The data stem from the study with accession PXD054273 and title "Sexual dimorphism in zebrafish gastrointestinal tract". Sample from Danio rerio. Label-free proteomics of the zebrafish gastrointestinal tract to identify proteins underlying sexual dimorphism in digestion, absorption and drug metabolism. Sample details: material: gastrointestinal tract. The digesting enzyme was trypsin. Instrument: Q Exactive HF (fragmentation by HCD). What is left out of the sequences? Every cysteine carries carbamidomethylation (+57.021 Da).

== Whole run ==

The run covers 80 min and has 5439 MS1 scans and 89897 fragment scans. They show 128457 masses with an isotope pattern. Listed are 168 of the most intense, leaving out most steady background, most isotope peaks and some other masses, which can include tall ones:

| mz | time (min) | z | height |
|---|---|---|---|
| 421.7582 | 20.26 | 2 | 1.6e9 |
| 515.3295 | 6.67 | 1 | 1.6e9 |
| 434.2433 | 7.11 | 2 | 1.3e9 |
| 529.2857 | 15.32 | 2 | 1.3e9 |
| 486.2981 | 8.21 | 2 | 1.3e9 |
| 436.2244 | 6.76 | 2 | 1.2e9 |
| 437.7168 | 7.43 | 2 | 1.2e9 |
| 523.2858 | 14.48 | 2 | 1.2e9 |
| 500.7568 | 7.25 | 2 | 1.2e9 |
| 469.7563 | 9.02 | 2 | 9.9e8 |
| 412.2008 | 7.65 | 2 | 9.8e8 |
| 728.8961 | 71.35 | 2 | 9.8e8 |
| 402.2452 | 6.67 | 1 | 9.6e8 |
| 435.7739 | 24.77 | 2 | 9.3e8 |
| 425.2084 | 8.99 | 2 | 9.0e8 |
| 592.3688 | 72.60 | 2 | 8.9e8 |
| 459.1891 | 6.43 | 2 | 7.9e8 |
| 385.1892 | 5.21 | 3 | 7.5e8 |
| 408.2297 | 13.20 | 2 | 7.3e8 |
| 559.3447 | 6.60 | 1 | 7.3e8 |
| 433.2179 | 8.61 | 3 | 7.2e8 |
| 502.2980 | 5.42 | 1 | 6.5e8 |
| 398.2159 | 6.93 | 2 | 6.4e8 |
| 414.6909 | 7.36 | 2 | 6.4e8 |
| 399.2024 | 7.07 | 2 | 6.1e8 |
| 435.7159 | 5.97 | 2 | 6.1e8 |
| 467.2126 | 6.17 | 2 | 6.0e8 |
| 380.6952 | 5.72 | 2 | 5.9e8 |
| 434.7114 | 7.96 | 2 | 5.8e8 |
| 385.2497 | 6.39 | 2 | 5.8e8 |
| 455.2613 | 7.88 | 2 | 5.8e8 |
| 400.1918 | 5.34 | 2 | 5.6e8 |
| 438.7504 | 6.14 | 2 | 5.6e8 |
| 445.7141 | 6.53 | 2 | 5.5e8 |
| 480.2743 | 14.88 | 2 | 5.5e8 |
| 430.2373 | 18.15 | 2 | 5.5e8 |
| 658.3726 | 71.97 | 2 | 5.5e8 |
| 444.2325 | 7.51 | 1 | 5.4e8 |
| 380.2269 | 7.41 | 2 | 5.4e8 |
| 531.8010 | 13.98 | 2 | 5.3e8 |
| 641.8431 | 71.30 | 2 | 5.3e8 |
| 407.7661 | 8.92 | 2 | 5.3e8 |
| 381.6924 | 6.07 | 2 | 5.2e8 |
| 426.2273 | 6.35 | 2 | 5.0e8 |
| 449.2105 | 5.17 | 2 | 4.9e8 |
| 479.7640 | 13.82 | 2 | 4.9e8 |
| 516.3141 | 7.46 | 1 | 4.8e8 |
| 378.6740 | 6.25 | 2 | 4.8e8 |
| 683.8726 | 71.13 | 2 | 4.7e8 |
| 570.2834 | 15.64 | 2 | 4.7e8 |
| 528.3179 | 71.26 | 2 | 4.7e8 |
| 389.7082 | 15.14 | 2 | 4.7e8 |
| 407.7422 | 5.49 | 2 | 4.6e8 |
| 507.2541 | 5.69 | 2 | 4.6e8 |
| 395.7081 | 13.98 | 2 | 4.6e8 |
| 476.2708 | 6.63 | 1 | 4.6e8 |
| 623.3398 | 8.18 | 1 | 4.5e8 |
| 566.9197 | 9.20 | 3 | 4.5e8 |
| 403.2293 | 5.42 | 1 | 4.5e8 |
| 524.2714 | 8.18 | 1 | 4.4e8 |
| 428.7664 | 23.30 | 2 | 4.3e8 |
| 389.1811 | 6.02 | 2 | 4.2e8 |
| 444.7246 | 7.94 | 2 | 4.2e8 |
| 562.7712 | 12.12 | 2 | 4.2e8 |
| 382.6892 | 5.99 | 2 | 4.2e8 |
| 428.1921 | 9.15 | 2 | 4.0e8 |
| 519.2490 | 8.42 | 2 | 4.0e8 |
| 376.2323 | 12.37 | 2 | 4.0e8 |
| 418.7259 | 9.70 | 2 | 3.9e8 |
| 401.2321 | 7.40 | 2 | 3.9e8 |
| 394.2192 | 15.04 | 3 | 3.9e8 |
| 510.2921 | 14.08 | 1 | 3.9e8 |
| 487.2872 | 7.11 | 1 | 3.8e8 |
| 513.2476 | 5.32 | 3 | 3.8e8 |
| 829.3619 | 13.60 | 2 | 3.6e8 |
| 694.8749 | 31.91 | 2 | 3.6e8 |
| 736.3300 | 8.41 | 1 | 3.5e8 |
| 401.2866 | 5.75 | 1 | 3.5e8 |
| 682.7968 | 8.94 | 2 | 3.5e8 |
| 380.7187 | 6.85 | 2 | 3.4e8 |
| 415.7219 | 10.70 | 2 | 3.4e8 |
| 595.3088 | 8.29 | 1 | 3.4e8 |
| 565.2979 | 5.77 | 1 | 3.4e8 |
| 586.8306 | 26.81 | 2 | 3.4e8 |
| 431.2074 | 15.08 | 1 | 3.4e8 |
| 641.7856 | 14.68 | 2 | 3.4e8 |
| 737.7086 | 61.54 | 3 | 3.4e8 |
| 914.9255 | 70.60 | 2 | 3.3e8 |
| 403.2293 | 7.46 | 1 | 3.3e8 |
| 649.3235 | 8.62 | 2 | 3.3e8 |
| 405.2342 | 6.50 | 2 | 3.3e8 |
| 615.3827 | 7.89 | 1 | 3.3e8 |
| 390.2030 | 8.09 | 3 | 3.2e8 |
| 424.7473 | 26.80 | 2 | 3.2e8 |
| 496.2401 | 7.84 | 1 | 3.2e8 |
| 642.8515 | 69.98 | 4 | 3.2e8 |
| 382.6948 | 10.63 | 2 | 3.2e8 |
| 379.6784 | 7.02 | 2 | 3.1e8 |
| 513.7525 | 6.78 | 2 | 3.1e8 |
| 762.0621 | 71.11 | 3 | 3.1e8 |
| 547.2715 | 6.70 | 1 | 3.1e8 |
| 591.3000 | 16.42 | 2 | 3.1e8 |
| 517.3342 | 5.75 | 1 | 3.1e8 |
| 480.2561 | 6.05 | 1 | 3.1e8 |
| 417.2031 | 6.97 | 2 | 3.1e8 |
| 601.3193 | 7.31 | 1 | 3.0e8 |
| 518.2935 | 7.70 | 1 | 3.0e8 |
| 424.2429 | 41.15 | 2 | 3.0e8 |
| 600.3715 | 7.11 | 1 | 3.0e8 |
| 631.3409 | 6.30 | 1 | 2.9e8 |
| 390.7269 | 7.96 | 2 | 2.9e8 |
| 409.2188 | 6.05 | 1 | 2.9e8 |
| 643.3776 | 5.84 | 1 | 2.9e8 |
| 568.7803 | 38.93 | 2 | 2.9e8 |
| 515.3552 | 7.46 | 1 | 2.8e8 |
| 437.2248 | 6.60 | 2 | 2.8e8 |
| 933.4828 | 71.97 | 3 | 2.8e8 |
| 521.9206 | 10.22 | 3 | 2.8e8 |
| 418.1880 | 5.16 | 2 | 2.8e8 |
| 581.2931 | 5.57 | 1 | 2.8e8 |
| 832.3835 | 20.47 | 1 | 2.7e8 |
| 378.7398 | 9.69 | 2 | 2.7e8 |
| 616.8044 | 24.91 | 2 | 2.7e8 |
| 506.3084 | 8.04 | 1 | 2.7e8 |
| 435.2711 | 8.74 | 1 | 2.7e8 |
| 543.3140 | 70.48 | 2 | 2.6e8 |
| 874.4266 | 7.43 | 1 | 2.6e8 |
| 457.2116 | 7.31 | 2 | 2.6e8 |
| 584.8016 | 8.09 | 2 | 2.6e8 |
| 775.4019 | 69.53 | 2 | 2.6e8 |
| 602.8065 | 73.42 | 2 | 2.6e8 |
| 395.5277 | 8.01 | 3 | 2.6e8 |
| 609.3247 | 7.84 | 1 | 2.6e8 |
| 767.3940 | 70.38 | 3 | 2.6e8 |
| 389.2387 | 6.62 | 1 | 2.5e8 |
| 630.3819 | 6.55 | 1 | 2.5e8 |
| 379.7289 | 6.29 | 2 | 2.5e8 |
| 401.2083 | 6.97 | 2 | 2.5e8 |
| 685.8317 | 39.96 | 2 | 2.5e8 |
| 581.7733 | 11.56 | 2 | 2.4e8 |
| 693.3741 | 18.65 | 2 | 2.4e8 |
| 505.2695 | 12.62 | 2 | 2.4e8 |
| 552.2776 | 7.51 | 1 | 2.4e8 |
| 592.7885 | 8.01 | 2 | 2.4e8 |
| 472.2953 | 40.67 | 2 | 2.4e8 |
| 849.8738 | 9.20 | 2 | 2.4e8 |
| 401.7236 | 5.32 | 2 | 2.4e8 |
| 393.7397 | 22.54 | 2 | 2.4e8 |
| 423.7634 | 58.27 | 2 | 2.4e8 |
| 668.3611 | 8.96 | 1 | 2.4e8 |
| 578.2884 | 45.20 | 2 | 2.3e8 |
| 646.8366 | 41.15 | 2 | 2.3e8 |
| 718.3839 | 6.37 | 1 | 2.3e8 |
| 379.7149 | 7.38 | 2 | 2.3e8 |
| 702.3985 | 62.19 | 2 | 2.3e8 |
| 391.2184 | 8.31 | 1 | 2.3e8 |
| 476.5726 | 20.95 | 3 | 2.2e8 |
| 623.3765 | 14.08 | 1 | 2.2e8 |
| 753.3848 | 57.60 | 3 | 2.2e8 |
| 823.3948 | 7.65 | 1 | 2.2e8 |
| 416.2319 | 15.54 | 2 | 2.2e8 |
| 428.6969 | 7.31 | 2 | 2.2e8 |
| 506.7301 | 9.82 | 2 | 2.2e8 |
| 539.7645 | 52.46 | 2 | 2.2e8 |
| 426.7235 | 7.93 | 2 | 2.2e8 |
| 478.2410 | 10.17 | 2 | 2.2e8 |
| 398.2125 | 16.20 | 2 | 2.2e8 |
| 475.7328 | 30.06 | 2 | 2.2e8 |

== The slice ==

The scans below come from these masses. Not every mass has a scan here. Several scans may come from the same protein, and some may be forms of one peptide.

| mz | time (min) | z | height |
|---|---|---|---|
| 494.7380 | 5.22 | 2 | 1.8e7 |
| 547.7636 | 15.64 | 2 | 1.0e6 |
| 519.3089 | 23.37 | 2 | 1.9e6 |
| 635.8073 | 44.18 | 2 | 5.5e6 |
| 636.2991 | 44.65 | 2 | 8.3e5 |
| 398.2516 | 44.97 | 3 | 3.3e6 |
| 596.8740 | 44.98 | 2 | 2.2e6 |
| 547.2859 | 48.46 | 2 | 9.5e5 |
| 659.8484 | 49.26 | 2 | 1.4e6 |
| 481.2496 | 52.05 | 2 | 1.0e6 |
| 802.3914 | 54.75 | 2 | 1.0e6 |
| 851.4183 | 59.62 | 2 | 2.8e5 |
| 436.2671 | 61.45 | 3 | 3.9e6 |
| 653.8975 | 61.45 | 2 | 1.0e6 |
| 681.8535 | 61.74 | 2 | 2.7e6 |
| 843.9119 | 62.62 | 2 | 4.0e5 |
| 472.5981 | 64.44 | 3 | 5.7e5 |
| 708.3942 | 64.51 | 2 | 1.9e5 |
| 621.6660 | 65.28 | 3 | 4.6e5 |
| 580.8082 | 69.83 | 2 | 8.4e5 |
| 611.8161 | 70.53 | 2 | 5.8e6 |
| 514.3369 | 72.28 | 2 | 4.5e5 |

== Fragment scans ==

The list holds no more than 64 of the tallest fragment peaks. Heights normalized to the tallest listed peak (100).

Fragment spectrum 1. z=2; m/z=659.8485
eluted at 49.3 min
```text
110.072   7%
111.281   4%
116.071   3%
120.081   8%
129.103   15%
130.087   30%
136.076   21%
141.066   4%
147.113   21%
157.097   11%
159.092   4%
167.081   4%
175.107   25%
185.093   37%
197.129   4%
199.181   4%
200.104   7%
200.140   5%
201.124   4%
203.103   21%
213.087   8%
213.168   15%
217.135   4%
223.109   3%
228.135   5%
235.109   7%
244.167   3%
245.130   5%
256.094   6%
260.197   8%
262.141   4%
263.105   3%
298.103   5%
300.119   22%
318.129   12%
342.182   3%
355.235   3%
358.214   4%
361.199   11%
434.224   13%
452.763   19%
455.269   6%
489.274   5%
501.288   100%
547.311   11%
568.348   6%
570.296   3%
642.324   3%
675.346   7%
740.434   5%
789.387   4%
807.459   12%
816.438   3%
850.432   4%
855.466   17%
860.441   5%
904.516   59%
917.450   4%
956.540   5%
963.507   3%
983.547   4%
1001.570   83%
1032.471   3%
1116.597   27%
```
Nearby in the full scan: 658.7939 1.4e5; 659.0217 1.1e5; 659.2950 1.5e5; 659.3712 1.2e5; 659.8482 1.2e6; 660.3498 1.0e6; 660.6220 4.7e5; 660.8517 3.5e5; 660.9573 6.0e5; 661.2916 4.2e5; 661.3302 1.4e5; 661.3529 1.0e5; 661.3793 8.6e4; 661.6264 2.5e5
Putative peptide: TTDPPFIITADK
Probability correct: 0.99
Ion assignments: imm(F) 120.081 | y1-18 129.103 | y1-17 130.087 | y1 147.113 | a2 175.107 | b2-18 185.093 | b2 203.103 | DP internal 213.087 | PF-28 internal 217.135 | PF internal 245.130 | y2 262.141 | b3-18 300.119 | b3 318.129 | PPF internal 342.182 | PFI internal 358.214 | y4 434.224 | y8^2 452.763 | PPFI internal 455.269 | y9^2 501.288 | y5 547.311 | PPFII internal 568.348 | y7 807.459 | y8 904.516 | y9-18 983.547 | y9 1001.570 | y10 1116.597

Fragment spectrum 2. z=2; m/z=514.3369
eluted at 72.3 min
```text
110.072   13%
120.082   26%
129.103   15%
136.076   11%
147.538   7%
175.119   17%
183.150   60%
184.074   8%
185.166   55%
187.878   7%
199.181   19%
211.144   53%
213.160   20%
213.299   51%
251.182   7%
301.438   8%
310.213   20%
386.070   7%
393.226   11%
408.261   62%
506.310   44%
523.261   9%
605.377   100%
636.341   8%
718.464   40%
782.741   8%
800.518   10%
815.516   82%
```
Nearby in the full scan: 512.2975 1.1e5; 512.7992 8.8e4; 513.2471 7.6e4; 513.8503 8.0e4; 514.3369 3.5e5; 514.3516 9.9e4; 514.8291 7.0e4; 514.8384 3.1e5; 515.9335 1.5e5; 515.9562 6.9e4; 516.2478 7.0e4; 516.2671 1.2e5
Putative peptide: LVPLVLAFR
Probability correct: 0.99
Ion assignments: imm(F) 120.082 | y1 175.119 | PL-28 internal 183.150 | a2 185.166 | PL internal 211.144 | b2 213.160 | b3 310.213 | y3 393.226 | y7^2 408.261 | y4 506.310 | y5 605.377 | y6 718.464 | y7 815.516

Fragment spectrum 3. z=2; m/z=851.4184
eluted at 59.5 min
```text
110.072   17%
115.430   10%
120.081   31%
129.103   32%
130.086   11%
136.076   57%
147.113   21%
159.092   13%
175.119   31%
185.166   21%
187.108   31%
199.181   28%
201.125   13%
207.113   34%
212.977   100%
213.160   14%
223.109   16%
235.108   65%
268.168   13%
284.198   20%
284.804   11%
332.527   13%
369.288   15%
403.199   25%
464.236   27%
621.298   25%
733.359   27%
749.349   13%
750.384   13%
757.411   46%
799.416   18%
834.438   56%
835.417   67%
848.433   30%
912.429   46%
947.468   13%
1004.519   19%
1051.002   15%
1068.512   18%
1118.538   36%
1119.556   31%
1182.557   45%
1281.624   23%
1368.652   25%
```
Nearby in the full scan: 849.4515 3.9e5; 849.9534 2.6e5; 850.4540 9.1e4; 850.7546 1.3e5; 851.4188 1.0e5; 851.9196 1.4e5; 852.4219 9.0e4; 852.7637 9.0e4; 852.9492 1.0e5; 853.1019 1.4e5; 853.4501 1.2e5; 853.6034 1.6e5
Putative peptide: AYVSVNGVYQGLM[Oxidation]ER
Probability correct: 0.99
Ion assignments: imm(Y) 136.076 | y1 175.119 | a2 207.113 | b2 235.108 | b4-18 403.199 | y5 621.298 | y6 749.349 | y7 912.429 | y9-64 1004.519 | y9 1068.512 | y10 1182.557 | y11 1281.624 | y12 1368.652

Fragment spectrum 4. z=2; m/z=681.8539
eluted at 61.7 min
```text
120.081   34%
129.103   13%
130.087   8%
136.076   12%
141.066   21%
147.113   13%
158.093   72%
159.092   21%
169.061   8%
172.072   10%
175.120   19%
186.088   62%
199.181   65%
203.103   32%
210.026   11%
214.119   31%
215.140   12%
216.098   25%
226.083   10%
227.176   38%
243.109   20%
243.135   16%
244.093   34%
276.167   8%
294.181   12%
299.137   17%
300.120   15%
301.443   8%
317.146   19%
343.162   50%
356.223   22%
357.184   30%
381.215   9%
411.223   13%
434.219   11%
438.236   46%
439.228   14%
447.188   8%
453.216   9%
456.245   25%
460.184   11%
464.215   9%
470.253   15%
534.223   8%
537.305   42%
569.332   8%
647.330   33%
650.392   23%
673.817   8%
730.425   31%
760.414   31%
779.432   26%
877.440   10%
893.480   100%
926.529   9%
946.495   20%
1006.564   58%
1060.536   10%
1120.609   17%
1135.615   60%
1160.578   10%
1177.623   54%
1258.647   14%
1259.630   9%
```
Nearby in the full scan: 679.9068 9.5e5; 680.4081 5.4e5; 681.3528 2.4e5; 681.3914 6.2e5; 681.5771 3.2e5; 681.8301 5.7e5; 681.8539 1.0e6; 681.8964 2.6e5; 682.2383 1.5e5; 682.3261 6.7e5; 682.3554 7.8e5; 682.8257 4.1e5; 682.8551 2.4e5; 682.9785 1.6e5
Putative peptide: NAGNLNEIVGSFK
Probability correct: 0.99
Ion assignments: imm(F) 120.081 | y1-18 129.103 | y1-17 130.087 | y1 147.113 | a2 158.093 | b2-17 169.061 | GN internal 172.072 | b2 186.088 | EI-28 internal 215.140 | NE-28 internal 216.098 | b3-17 226.083 | b3 243.109 | EI internal 243.135 | NE internal 244.093 | y2 294.181 | y3 381.215 | y4 438.236 | b5-17 453.216 | NEIV internal 456.245 | y5 537.305 | y6 650.392 | y7 779.432 | y8 893.480 | y9 1006.564 | y10 1120.609 | y11 1177.623

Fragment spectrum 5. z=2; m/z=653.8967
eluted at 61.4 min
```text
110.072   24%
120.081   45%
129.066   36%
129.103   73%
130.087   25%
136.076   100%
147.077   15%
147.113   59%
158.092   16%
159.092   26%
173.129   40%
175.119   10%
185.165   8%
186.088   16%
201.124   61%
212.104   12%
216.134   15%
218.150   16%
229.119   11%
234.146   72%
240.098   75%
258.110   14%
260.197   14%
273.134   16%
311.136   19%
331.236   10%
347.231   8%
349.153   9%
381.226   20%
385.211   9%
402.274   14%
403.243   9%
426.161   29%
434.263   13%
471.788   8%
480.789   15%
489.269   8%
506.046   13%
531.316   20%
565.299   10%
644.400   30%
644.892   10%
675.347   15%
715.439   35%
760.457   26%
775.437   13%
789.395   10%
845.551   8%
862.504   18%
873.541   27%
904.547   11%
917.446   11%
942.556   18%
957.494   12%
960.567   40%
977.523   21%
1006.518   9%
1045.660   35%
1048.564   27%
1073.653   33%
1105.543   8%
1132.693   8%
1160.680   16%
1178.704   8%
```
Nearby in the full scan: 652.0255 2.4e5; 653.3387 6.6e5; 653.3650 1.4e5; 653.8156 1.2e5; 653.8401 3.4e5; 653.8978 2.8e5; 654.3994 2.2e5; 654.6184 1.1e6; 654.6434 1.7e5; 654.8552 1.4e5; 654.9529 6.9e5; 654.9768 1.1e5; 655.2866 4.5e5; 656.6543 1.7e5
Putative peptide: FVRPFLISISK
Probability correct: 0.99
Ion assignments: imm(F) 120.081 | y1-18 129.103 | y1-17 130.087 | y1 147.113 | y2-18 216.134 | y2 234.146 | y3 347.231 | b3 403.243 | y4 434.263 | b8-18^2 471.788 | b8^2 480.789 | p-18^2 644.892 | b6 760.457 | b7 873.541 | y8 904.547 | b8-18 942.556 | b8 960.567 | a9 1045.660 | b9 1073.653 | a10 1132.693 | b10 1160.680

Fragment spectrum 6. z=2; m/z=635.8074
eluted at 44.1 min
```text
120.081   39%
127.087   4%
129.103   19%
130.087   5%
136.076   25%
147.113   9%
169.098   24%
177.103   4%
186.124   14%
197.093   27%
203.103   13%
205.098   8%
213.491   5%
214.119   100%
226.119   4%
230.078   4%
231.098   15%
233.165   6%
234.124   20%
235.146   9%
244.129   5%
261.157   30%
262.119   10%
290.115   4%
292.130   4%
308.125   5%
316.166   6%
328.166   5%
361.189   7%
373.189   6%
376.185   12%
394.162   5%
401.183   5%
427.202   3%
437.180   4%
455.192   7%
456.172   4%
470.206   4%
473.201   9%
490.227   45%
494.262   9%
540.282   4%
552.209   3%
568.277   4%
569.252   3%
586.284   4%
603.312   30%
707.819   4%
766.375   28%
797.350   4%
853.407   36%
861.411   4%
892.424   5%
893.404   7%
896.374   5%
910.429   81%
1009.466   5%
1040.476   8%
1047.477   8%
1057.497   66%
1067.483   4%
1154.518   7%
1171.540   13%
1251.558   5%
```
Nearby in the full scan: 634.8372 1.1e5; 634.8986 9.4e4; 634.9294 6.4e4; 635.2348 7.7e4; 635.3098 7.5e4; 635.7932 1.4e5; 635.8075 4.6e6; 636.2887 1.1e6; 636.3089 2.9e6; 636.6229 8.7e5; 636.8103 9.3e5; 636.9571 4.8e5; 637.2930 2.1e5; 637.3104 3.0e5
Putative peptide: VNFGSYINDNK
Probability correct: 0.99
Ion assignments: imm(F) 120.081 | y1-18 129.103 | y1-17 130.087 | imm(Y) 136.076 | y1 147.113 | FG-28 internal 177.103 | a2 186.124 | b2-17 197.093 | FG internal 205.098 | b2 214.119 | ND internal 230.078 | NF-28 internal 234.124 | y2-17 244.129 | y2 261.157 | NF internal 262.119 | GSY-18 internal 290.115 | FGS internal 292.130 | GSY internal 308.125 | b3 361.189 | y3 376.185 | b4-17 401.183 | FGSY internal 455.192 | y4-17 473.201 | y4 490.227 | y5-17 586.284 | y5 603.312 | y6 766.375 | y7 853.407 | y8-18 892.424 | y8-17 893.404 | y8 910.429 | y9-17 1040.476 | y9 1057.497 | y10-17 1154.518 | y10 1171.540

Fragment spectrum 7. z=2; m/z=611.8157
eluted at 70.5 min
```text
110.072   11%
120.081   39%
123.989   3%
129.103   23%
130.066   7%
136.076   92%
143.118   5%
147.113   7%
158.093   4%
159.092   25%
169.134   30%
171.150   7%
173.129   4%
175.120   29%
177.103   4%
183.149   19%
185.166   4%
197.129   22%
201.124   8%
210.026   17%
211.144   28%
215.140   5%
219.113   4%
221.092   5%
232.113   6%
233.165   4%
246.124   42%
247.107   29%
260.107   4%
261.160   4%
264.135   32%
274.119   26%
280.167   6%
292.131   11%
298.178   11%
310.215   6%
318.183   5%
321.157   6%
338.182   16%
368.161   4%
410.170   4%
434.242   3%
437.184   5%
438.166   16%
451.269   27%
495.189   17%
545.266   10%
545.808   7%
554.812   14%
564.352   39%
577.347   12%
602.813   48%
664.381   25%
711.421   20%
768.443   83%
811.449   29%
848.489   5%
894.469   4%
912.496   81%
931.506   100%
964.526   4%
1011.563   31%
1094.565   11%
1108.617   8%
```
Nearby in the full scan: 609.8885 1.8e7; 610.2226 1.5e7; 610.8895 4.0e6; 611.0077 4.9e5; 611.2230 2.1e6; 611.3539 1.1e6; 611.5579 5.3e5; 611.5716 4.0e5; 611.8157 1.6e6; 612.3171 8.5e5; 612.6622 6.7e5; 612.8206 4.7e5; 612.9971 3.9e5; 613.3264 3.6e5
Putative peptide: QYYGFLLYR
Probability correct: 0.99
Ion assignments: imm(F) 120.081 | imm(Y) 136.076 | y1-17 158.093 | y1 175.120 | YG internal 221.092 | FL-28 internal 233.165 | FL internal 261.160 | a2 264.135 | b2-18 274.119 | b2 292.131 | GFL internal 318.183 | y2-17 321.157 | y2 338.182 | YGF internal 368.161 | y3-17 434.242 | b3-18 437.184 | b3-17 438.166 | y3 451.269 | b4-17 495.189 | y4 564.352 | p-18^2 602.813 | y5 711.421 | y6 768.443 | y7 931.506 | y8 1094.565

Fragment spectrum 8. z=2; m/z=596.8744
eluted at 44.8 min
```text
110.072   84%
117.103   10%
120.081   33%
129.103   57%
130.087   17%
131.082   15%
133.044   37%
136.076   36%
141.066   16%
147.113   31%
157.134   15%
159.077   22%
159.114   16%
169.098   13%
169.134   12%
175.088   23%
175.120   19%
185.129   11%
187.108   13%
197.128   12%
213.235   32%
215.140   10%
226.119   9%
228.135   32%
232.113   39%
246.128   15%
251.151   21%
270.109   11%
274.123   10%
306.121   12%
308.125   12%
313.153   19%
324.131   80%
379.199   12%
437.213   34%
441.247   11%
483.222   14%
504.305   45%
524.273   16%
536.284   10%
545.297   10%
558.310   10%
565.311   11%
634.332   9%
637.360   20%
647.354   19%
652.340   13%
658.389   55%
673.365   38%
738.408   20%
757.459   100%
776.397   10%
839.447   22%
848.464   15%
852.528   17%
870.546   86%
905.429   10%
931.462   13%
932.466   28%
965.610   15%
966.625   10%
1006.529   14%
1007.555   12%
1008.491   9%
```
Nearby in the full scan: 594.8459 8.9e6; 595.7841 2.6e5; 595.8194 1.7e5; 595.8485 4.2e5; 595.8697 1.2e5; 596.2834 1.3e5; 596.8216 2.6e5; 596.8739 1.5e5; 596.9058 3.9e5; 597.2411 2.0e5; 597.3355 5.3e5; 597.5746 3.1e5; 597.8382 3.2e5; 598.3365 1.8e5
Putative peptide: VQITHIAGLIK
Probability correct: 0.90
Ion assignments: imm(H) 110.072 | y1-18 129.103 | y1-17 130.087 | y1 147.113 | b2 228.135 | y8 852.528 | y9 965.610

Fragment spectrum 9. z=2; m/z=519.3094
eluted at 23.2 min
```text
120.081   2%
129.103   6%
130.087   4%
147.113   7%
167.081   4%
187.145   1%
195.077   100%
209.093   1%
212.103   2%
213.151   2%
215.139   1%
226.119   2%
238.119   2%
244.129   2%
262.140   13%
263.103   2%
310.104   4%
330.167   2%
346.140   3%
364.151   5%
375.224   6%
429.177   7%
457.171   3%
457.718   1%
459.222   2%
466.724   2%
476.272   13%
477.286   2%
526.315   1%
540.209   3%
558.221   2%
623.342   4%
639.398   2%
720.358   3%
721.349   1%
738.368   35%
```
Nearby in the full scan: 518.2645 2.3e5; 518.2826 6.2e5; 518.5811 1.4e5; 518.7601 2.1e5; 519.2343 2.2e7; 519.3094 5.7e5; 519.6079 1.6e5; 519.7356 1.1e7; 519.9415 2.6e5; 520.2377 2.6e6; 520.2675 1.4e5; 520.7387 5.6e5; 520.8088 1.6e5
Putative peptide: VGEIITHIR
Probability correct: 0.90
Ion assignments: a2 129.103 | y4 526.315 | y5 639.398

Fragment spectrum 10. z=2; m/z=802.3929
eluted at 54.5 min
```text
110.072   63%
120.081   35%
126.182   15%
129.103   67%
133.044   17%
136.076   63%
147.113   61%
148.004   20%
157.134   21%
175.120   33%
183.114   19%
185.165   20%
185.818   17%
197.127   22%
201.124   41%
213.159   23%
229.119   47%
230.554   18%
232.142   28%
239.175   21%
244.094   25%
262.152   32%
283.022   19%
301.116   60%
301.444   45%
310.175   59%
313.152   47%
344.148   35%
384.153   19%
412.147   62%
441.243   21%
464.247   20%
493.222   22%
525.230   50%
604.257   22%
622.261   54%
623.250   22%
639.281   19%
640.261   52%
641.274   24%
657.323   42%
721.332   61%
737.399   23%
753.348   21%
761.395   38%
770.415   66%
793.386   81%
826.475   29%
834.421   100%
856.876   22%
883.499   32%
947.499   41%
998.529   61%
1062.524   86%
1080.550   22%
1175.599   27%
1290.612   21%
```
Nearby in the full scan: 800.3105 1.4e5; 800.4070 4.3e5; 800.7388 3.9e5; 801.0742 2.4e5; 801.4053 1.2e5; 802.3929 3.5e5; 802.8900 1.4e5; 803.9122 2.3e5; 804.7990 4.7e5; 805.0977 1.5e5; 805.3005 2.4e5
Putative peptide: QGDQLDILVENM[Oxidation]GR
Probability correct: 0.99
Ion assignments: y1 175.120 | y2 232.142 | b3 301.116 | b4-17 412.147 | y4 493.222 | b5-17 525.230 | y5-18 604.257 | y5 622.261 | b6-18 639.281 | b6-17 640.261 | y6 721.332 | b7-17 753.348 | y7-64 770.415 | p-18^2 793.386 | y7 834.421 | y8-64 883.499 | y8 947.499 | y9-64 998.529 | y9 1062.524 | y10 1175.599

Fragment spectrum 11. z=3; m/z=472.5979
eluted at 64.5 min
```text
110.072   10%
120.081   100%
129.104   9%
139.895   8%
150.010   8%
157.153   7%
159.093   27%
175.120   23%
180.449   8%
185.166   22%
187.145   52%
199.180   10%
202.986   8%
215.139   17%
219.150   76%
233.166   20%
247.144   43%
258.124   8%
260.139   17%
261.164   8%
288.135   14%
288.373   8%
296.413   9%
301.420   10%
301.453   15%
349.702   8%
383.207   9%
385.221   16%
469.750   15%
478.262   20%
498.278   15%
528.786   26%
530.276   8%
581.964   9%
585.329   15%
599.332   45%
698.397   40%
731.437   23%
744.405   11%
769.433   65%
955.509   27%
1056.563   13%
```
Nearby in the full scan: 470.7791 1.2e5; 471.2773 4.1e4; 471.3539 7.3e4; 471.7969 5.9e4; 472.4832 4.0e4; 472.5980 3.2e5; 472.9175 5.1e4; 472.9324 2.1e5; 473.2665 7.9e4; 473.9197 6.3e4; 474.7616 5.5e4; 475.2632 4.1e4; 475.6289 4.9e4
Putative peptide: VFLTWAVTHSVR
Probability correct: 0.99
Ion assignments: imm(H) 110.072 | imm(F) 120.081 | imm(W) 159.093 | y1 175.120 | LT-28 internal 187.145 | LT internal 215.139 | a2 219.150 | b2 247.144 | WA internal 258.124 | TW-28 internal 260.139 | TW internal 288.135 | y6^2 349.702 | y7^2 385.221 | y8-17^2 469.750 | y8^2 478.262 | y4 498.278 | y9^2 528.786 | y10^2 585.329 | y5 599.332 | y6 698.397 | y7 769.433 | y8 955.509 | y9 1056.563

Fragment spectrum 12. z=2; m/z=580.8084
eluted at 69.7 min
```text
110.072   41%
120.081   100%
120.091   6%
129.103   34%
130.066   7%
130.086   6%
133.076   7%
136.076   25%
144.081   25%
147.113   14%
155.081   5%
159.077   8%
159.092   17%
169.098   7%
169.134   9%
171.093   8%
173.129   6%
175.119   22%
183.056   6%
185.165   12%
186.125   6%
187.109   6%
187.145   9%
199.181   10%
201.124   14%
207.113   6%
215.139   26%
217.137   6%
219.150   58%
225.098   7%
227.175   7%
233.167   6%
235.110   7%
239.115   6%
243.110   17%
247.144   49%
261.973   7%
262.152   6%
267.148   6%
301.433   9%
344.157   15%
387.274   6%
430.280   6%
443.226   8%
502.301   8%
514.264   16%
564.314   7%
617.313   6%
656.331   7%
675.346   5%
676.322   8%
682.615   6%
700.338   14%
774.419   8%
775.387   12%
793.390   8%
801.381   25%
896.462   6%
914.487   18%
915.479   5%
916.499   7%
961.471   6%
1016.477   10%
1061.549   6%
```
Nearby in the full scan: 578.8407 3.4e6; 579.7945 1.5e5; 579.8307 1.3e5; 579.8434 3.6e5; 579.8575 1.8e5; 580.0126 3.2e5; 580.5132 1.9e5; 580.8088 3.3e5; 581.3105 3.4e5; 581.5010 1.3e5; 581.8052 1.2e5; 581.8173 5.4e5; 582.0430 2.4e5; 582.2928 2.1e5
Relative to scan 11, this peptide measures about 255.17 Da lighter. Recurring here: that scan's b2. Shifted by that mass: scan 11's y4 to 243.110 (y2 here), y5 to 344.157 (y3 here), y6 to 443.226 (y4 here), y7 to 514.264 (y5 here), y8 to 700.338 (y6 here).
Putative peptide: VFLTWAVTHS
Probability correct: 0.99
Ion assignments: imm(H) 110.072 | imm(F) 120.081 | imm(W) 159.092 | VT-28 internal 173.129 | LT-28 internal 187.145 | VT internal 201.124 | LT internal 215.139 | a2 219.150 | y2-18 225.098 | TH internal 239.115 | y2 243.110 | b2 247.144 | y3 344.157 | y4 443.226 | y5 514.264 | y6 700.338 | y8-18 896.462 | y9 1061.549

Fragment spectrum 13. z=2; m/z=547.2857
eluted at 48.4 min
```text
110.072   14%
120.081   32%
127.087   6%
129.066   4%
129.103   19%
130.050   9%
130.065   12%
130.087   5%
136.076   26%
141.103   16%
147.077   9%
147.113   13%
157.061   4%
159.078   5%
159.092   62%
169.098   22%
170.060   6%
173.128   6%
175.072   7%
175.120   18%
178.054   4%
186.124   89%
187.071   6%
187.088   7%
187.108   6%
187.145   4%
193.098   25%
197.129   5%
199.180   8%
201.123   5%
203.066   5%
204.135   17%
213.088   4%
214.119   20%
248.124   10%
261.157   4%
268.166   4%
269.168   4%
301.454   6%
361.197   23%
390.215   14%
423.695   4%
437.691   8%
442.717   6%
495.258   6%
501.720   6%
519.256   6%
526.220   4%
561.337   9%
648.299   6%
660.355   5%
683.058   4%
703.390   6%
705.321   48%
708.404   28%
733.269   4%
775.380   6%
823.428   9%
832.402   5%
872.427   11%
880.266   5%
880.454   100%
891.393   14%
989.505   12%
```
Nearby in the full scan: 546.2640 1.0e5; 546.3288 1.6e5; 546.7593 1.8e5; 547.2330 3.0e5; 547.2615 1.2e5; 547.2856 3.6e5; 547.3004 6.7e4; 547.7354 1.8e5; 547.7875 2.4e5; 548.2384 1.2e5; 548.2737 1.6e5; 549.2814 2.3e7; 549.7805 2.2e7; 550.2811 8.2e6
Putative peptide: NVGDFSLSVR
Probability correct: 0.99
Ion assignments: imm(F) 120.081 | y1 175.120 | a2 186.124 | b2 214.119 | y5 561.337 | y6 708.404 | y7 823.428 | y8 880.454

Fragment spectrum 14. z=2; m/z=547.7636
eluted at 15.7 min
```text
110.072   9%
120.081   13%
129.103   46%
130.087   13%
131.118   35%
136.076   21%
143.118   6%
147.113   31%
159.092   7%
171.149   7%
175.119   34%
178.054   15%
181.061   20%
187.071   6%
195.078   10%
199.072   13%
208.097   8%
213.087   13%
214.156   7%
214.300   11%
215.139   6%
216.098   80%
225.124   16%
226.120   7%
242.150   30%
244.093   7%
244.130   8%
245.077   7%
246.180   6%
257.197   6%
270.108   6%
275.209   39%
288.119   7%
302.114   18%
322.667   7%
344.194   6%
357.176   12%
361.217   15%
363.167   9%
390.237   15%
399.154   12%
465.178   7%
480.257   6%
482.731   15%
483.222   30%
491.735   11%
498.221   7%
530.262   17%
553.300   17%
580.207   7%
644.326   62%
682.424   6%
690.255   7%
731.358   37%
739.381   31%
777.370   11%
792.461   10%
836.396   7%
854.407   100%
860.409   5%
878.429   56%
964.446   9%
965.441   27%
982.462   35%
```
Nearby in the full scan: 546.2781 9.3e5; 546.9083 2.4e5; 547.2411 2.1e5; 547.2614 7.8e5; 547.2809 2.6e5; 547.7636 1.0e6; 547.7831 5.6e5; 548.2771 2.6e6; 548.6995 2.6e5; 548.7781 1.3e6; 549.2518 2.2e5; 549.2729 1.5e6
Putative peptide: SQFSPGDEVK at M+1
Probability correct: 0.99
Ion assignments: imm(F) 120.081 | y1-18 129.103 | y1-17 130.087 | y1 147.113 | b2-17 199.072 | b2 216.098 | y2 246.180 | PGD internal 270.108 | y6^2 322.667 | y7-18^2 357.176 | b3 363.167 | PGDE internal 399.154 | PGDEV internal 498.221 | y6 644.326 | y7 731.358 | y8-18 860.409 | y8 878.429

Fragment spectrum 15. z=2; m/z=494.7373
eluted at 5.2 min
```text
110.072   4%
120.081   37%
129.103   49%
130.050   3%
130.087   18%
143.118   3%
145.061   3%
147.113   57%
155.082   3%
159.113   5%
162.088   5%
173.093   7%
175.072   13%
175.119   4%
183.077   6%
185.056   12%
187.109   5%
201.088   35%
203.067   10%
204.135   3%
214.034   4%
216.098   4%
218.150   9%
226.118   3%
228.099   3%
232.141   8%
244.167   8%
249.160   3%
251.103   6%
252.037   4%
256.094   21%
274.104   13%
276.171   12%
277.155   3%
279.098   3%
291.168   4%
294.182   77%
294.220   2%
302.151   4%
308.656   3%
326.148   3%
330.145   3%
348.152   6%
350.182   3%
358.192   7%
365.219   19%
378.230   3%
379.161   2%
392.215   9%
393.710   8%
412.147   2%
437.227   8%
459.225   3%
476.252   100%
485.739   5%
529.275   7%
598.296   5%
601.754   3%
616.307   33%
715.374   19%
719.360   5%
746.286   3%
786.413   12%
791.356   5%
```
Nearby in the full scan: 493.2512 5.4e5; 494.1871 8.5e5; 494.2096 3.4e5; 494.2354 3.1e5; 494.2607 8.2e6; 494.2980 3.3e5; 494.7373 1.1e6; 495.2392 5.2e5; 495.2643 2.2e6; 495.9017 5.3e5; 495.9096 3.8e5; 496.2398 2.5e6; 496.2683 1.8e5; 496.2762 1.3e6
Putative peptide: DSAVSHTSGK
Probability correct: 0.99
Ion assignments: imm(H) 110.072 | y1-18 129.103 | y1-17 130.087 | y1 147.113 | a2 175.072 | b2-18 185.056 | y2-17 187.109 | b2 203.067 | y2 204.135 | b3-18 256.094 | b3 274.104 | y3 291.168 | y6^2 308.656 | SHT internal 326.148 | y7^2 358.192 | y4 392.215 | y8^2 393.710 | y9^2 437.227 | p-18^2 485.739 | y5 529.275 | y6-18 598.296 | y6 616.307 | y7 715.374 | y8 786.413

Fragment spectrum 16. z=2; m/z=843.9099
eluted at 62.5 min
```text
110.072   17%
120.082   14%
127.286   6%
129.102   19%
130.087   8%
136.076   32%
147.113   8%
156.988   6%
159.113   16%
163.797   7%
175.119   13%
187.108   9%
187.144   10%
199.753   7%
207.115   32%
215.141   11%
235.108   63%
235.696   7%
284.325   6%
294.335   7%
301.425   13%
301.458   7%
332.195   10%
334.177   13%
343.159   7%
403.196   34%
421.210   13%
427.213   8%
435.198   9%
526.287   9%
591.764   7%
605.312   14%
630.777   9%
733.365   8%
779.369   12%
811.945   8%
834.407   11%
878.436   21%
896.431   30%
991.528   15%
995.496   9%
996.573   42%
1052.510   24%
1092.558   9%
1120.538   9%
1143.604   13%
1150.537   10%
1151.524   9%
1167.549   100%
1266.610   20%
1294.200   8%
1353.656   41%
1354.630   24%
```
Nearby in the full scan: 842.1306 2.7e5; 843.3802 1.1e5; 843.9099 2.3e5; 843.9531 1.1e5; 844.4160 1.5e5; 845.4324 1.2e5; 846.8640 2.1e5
Compared with scan 3, this peptide measures about 15.02 Da lighter. Recurring here: that scan's b2 and y1. Shifted by that mass: scan 3's y10 to 1167.549, y11 to 1266.610, y12 to 1353.656.
Putative peptide: AYVSVN[Deamidated]GVYQGLMER
Probability correct: 0.99
Ion assignments: imm(Y) 136.076 | VS-28 internal 159.113 | y1 175.119 | VS internal 187.108 | a2 207.115 | b2 235.108 | b3 334.177 | b4-18 403.196 | b4 421.210 | y3 435.198 | y5 605.312 | y6 733.365 | y7-18 878.436 | y7 896.431 | y8 995.496 | y9 1052.510 | y10-17 1150.537 | y10 1167.549 | y11 1266.610 | y12 1353.656

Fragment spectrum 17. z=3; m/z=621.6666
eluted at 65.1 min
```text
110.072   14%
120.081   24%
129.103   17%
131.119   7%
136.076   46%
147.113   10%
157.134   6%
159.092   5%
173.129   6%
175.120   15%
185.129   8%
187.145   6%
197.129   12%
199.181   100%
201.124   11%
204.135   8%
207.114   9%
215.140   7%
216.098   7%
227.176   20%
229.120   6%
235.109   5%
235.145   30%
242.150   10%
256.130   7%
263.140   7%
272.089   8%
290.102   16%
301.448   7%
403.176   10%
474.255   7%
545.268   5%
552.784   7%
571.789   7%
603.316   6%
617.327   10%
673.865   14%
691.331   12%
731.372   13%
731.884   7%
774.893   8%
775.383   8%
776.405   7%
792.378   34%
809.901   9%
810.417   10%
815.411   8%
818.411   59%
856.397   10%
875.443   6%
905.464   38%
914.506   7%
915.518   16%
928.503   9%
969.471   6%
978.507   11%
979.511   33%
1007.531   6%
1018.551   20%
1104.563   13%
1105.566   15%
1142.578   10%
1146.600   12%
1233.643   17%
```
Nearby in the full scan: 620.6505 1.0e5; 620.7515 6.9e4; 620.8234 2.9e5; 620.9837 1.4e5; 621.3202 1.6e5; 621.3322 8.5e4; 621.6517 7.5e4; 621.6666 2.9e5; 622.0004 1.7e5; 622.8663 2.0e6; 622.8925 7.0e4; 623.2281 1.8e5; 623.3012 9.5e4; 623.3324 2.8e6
Putative peptide: LISSDLSQLLTCNNKR at M+1
Probability correct: 0.99
Ion assignments: IS-28 internal 173.129 | y1 175.120 | LT-28 internal 187.145 | LT-18 internal 197.129 | a2 199.181 | IS internal 201.124 | LT internal 215.140 | SQ internal 216.098 | b2 227.176 | DL internal 229.120 | QL internal 242.150 | y10^2 617.327 | y11^2 673.865 | y5 691.331 | y12^2 731.372 | y13^2 774.893 | y6 792.378 | y14-17^2 809.901 | y14^2 818.411 | y7 905.464 | y8 1018.551 | y9 1146.600 | y10 1233.643

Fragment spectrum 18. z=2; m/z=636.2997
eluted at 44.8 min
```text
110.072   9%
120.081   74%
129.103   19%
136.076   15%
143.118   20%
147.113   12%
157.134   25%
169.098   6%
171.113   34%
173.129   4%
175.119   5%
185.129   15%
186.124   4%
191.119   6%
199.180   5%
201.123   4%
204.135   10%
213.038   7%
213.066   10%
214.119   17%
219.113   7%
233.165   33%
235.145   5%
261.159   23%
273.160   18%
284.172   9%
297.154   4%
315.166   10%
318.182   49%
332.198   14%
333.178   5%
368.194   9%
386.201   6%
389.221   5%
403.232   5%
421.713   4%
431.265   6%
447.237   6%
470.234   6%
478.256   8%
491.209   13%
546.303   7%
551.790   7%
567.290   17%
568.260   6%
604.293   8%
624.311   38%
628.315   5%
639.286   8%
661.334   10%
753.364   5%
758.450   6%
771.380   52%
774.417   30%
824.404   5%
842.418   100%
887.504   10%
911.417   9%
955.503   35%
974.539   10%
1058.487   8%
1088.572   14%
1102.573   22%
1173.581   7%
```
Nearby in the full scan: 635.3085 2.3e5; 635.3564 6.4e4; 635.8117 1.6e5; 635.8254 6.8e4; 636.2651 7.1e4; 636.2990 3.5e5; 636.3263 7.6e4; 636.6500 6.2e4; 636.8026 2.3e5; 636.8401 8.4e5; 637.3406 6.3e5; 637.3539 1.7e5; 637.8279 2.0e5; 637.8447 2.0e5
Compared with scan 6, this peptide measures about 0.98 Da heavier. Shared peaks include that scan's b2, y1 and y2. Moved by the same mass: scan 6's y4 to 491.209, y5 to 604.293, y8 to 911.417, y9 to 1058.487.
Putative peptide: VNFGSYIN[Deamidated]DNK
Probability correct: 0.70
Runners-up: VNFGSYINDN[Deamidated]K, probability 0.05; other, probability 0.25
Ion assignments (first sequence): imm(F) 120.081 | y1-18 129.103 | imm(Y) 136.076 | y1 147.113 | a2 186.124 | b2 214.119 | y2 261.159 | y4 491.209 | y5 604.293 | y8 911.417 | y9 1058.487

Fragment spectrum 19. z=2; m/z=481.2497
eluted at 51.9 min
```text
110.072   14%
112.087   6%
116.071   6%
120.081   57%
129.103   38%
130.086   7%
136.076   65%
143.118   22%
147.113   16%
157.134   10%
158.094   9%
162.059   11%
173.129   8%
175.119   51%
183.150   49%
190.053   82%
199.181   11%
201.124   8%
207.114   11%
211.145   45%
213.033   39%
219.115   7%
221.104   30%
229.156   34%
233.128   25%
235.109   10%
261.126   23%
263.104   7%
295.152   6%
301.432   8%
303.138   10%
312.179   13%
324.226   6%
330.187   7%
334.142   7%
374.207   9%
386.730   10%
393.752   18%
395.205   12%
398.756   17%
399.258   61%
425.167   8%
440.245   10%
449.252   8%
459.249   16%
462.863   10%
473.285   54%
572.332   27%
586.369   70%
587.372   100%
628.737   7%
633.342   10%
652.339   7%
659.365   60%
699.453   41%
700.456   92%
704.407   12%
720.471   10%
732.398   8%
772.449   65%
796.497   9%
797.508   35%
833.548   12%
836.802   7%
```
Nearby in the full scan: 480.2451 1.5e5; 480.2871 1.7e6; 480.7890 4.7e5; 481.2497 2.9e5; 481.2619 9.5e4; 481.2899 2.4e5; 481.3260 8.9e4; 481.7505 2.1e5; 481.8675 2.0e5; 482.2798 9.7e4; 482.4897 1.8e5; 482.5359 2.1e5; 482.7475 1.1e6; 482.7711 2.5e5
Putative peptide: [Acetyl]-M[Oxidation]LSLFHR
Probability correct: 0.99
Ion assignments: imm(H) 110.072 | imm(R-17) 112.087 | imm(F) 120.081 | y1-17 158.094 | a1 162.059 | y1 175.119 | b1 190.053 | y2-17 295.152 | b2 303.138 | y2 312.179 | y5^2 330.187 | y6^2 386.730 | p-64^2 449.252 | y3 459.249 | y4 572.332 | y5 659.365 | y6 772.449
Likely co-fragmented peptide: YPLIGQLR, 2+, precursor 480.29. Ions: b2 261.126 | b3 374.207 | y4 473.285 | y5 586.369 | y6 699.453

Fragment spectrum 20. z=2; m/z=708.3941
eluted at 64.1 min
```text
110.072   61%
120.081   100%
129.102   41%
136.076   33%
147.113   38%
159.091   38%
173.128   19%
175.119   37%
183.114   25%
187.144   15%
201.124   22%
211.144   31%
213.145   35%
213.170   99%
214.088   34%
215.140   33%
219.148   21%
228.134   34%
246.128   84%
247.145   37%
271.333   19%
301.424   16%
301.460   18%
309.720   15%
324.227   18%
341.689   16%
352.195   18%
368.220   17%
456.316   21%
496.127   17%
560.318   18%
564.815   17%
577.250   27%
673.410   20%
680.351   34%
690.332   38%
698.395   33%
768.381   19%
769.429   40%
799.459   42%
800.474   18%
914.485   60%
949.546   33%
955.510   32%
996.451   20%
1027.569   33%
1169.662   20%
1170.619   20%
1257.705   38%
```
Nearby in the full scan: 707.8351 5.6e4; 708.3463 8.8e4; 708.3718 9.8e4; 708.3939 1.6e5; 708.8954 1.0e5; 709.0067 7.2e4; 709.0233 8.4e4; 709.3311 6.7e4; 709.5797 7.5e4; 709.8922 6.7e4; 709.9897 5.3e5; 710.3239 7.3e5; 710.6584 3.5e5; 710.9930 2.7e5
The same neutral mass as scan 11, in a different charge state and at about the same time. Shared peaks include that scan's b2, y1, y6, y7 and y8.
Putative peptide: VFLTWAVTHSVR
Probability correct: 0.90
Ion assignments: imm(H) 110.072 | imm(F) 120.081 | imm(W) 159.091 | y1 175.119 | a2 219.148 | b2 247.145 | y6 698.395 | y7 769.429 | b7-18 799.459 | y8 955.510

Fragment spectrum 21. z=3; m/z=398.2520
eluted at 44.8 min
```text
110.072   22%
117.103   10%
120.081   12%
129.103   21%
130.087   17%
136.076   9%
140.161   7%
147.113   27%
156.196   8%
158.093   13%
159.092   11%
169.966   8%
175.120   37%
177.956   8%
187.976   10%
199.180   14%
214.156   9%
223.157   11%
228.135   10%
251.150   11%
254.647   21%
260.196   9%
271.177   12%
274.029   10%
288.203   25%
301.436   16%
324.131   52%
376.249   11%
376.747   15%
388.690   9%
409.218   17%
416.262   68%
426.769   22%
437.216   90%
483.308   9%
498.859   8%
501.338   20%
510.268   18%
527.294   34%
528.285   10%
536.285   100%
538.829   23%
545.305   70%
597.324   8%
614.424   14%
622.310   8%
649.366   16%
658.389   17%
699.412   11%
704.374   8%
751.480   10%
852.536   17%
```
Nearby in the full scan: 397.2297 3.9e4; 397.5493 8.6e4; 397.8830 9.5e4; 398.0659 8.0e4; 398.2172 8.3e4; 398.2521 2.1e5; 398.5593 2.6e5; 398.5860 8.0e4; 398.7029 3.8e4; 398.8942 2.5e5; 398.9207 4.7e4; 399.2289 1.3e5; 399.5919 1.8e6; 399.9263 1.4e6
Same neutral mass as scan 8, at another charge and at about the same time. The peaks in common include scan 8's b2, y1 and y8.
Putative peptide: VQITHIAGLIK
Probability correct: 0.99
Ion assignments: imm(H) 110.072 | y1-18 129.103 | y1-17 130.087 | y1 147.113 | b2 228.135 | y2 260.196 | y7^2 376.249 | y8^2 426.769 | y9^2 483.308 | y5 501.338 | y10-17^2 538.829 | y6 614.424 | y7 751.480 | y8 852.536

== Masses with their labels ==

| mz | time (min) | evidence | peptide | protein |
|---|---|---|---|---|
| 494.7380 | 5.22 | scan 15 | DSAVSHTSGK | frrs1b |
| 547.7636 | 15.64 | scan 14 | SQFSPGDEVK at M+1 | frrs1b |
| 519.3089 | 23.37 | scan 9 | VGEIITHIR | ptpn6 |
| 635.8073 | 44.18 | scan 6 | VNFGSYINDNK | glb1l |
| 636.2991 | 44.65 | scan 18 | VNFGSYIN[Deamidated]DNK (uncertain) | glb1l, if the peptide is right |
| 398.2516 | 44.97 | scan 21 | VQITHIAGLIK | psmd11b |
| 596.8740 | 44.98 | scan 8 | VQITHIAGLIK | psmd11b |
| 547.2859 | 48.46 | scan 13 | NVGDFSLSVR | ptpn6 |
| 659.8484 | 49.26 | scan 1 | TTDPPFIITADK | frrs1b |
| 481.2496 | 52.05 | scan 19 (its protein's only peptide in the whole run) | [Acetyl]-M[Oxidation]LSLFHR | arl8bb (rests on one peptide) |
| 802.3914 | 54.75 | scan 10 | QGDQLDILVENM[Oxidation]GR | glb1l |
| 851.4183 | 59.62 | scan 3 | AYVSVNGVYQGLM[Oxidation]ER | glb1l |
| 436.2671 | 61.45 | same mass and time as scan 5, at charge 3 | FVRPFLISISK | psmd11b |
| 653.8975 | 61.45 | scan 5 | FVRPFLISISK | psmd11b |
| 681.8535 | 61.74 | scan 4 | NAGNLNEIVGSFK | frrs1b |
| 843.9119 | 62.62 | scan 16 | AYVSVN[Deamidated]GVYQGLMER | glb1l |
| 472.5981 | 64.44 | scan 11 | VFLTWAVTHSVR | hacd2 |
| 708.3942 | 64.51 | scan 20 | VFLTWAVTHSVR | hacd2 |
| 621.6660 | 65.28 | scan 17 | LISSDLSQLLTCNNKR at M+1 | frrs1b |
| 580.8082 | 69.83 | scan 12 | VFLTWAVTHS | hacd2 |
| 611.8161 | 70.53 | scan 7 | QYYGFLLYR | glb1l |
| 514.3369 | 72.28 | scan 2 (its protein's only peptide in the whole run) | LVPLVLAFR | tut4 (rests on one peptide) |

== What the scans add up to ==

- Scans 1, 4, 14, 15 and 17: 5 peptides of Ferric-chelate reductase 1 (frrs1b, A0AC58IS14). These scans cover residues 42-63 and 86-124 of its 609 residues.
- Scans 3, 6, 7, 10 and 16: 4 peptides of Beta-galactosidase-1-like protein precursor (glb1l, F1QXE8). These scans cover residues 408-416, 440-454 and 466-490 of its 629 residues. Scan 18 may belong here too.
- Scans 5, 8 and 21: 2 peptides of 26S proteasome non-ATPase regulatory subunit 11B (psmd11b, F1QGH9). These scans cover residues 72-82 and 345-355 of its 422 residues.
- Scans 9 and 13: 2 peptides of Tyrosine-protein phosphatase non-receptor type (ptpn6, Q803M6). These scans cover residues 35-53 of its 589 residues.
- Scans 11, 12 and 20: 2 peptides of Very-long-chain (3R)-3-hydroxyacyl-CoA dehydratase (hacd2, A0A8M1PG07). These scans cover residues 105-116 of its 244 residues.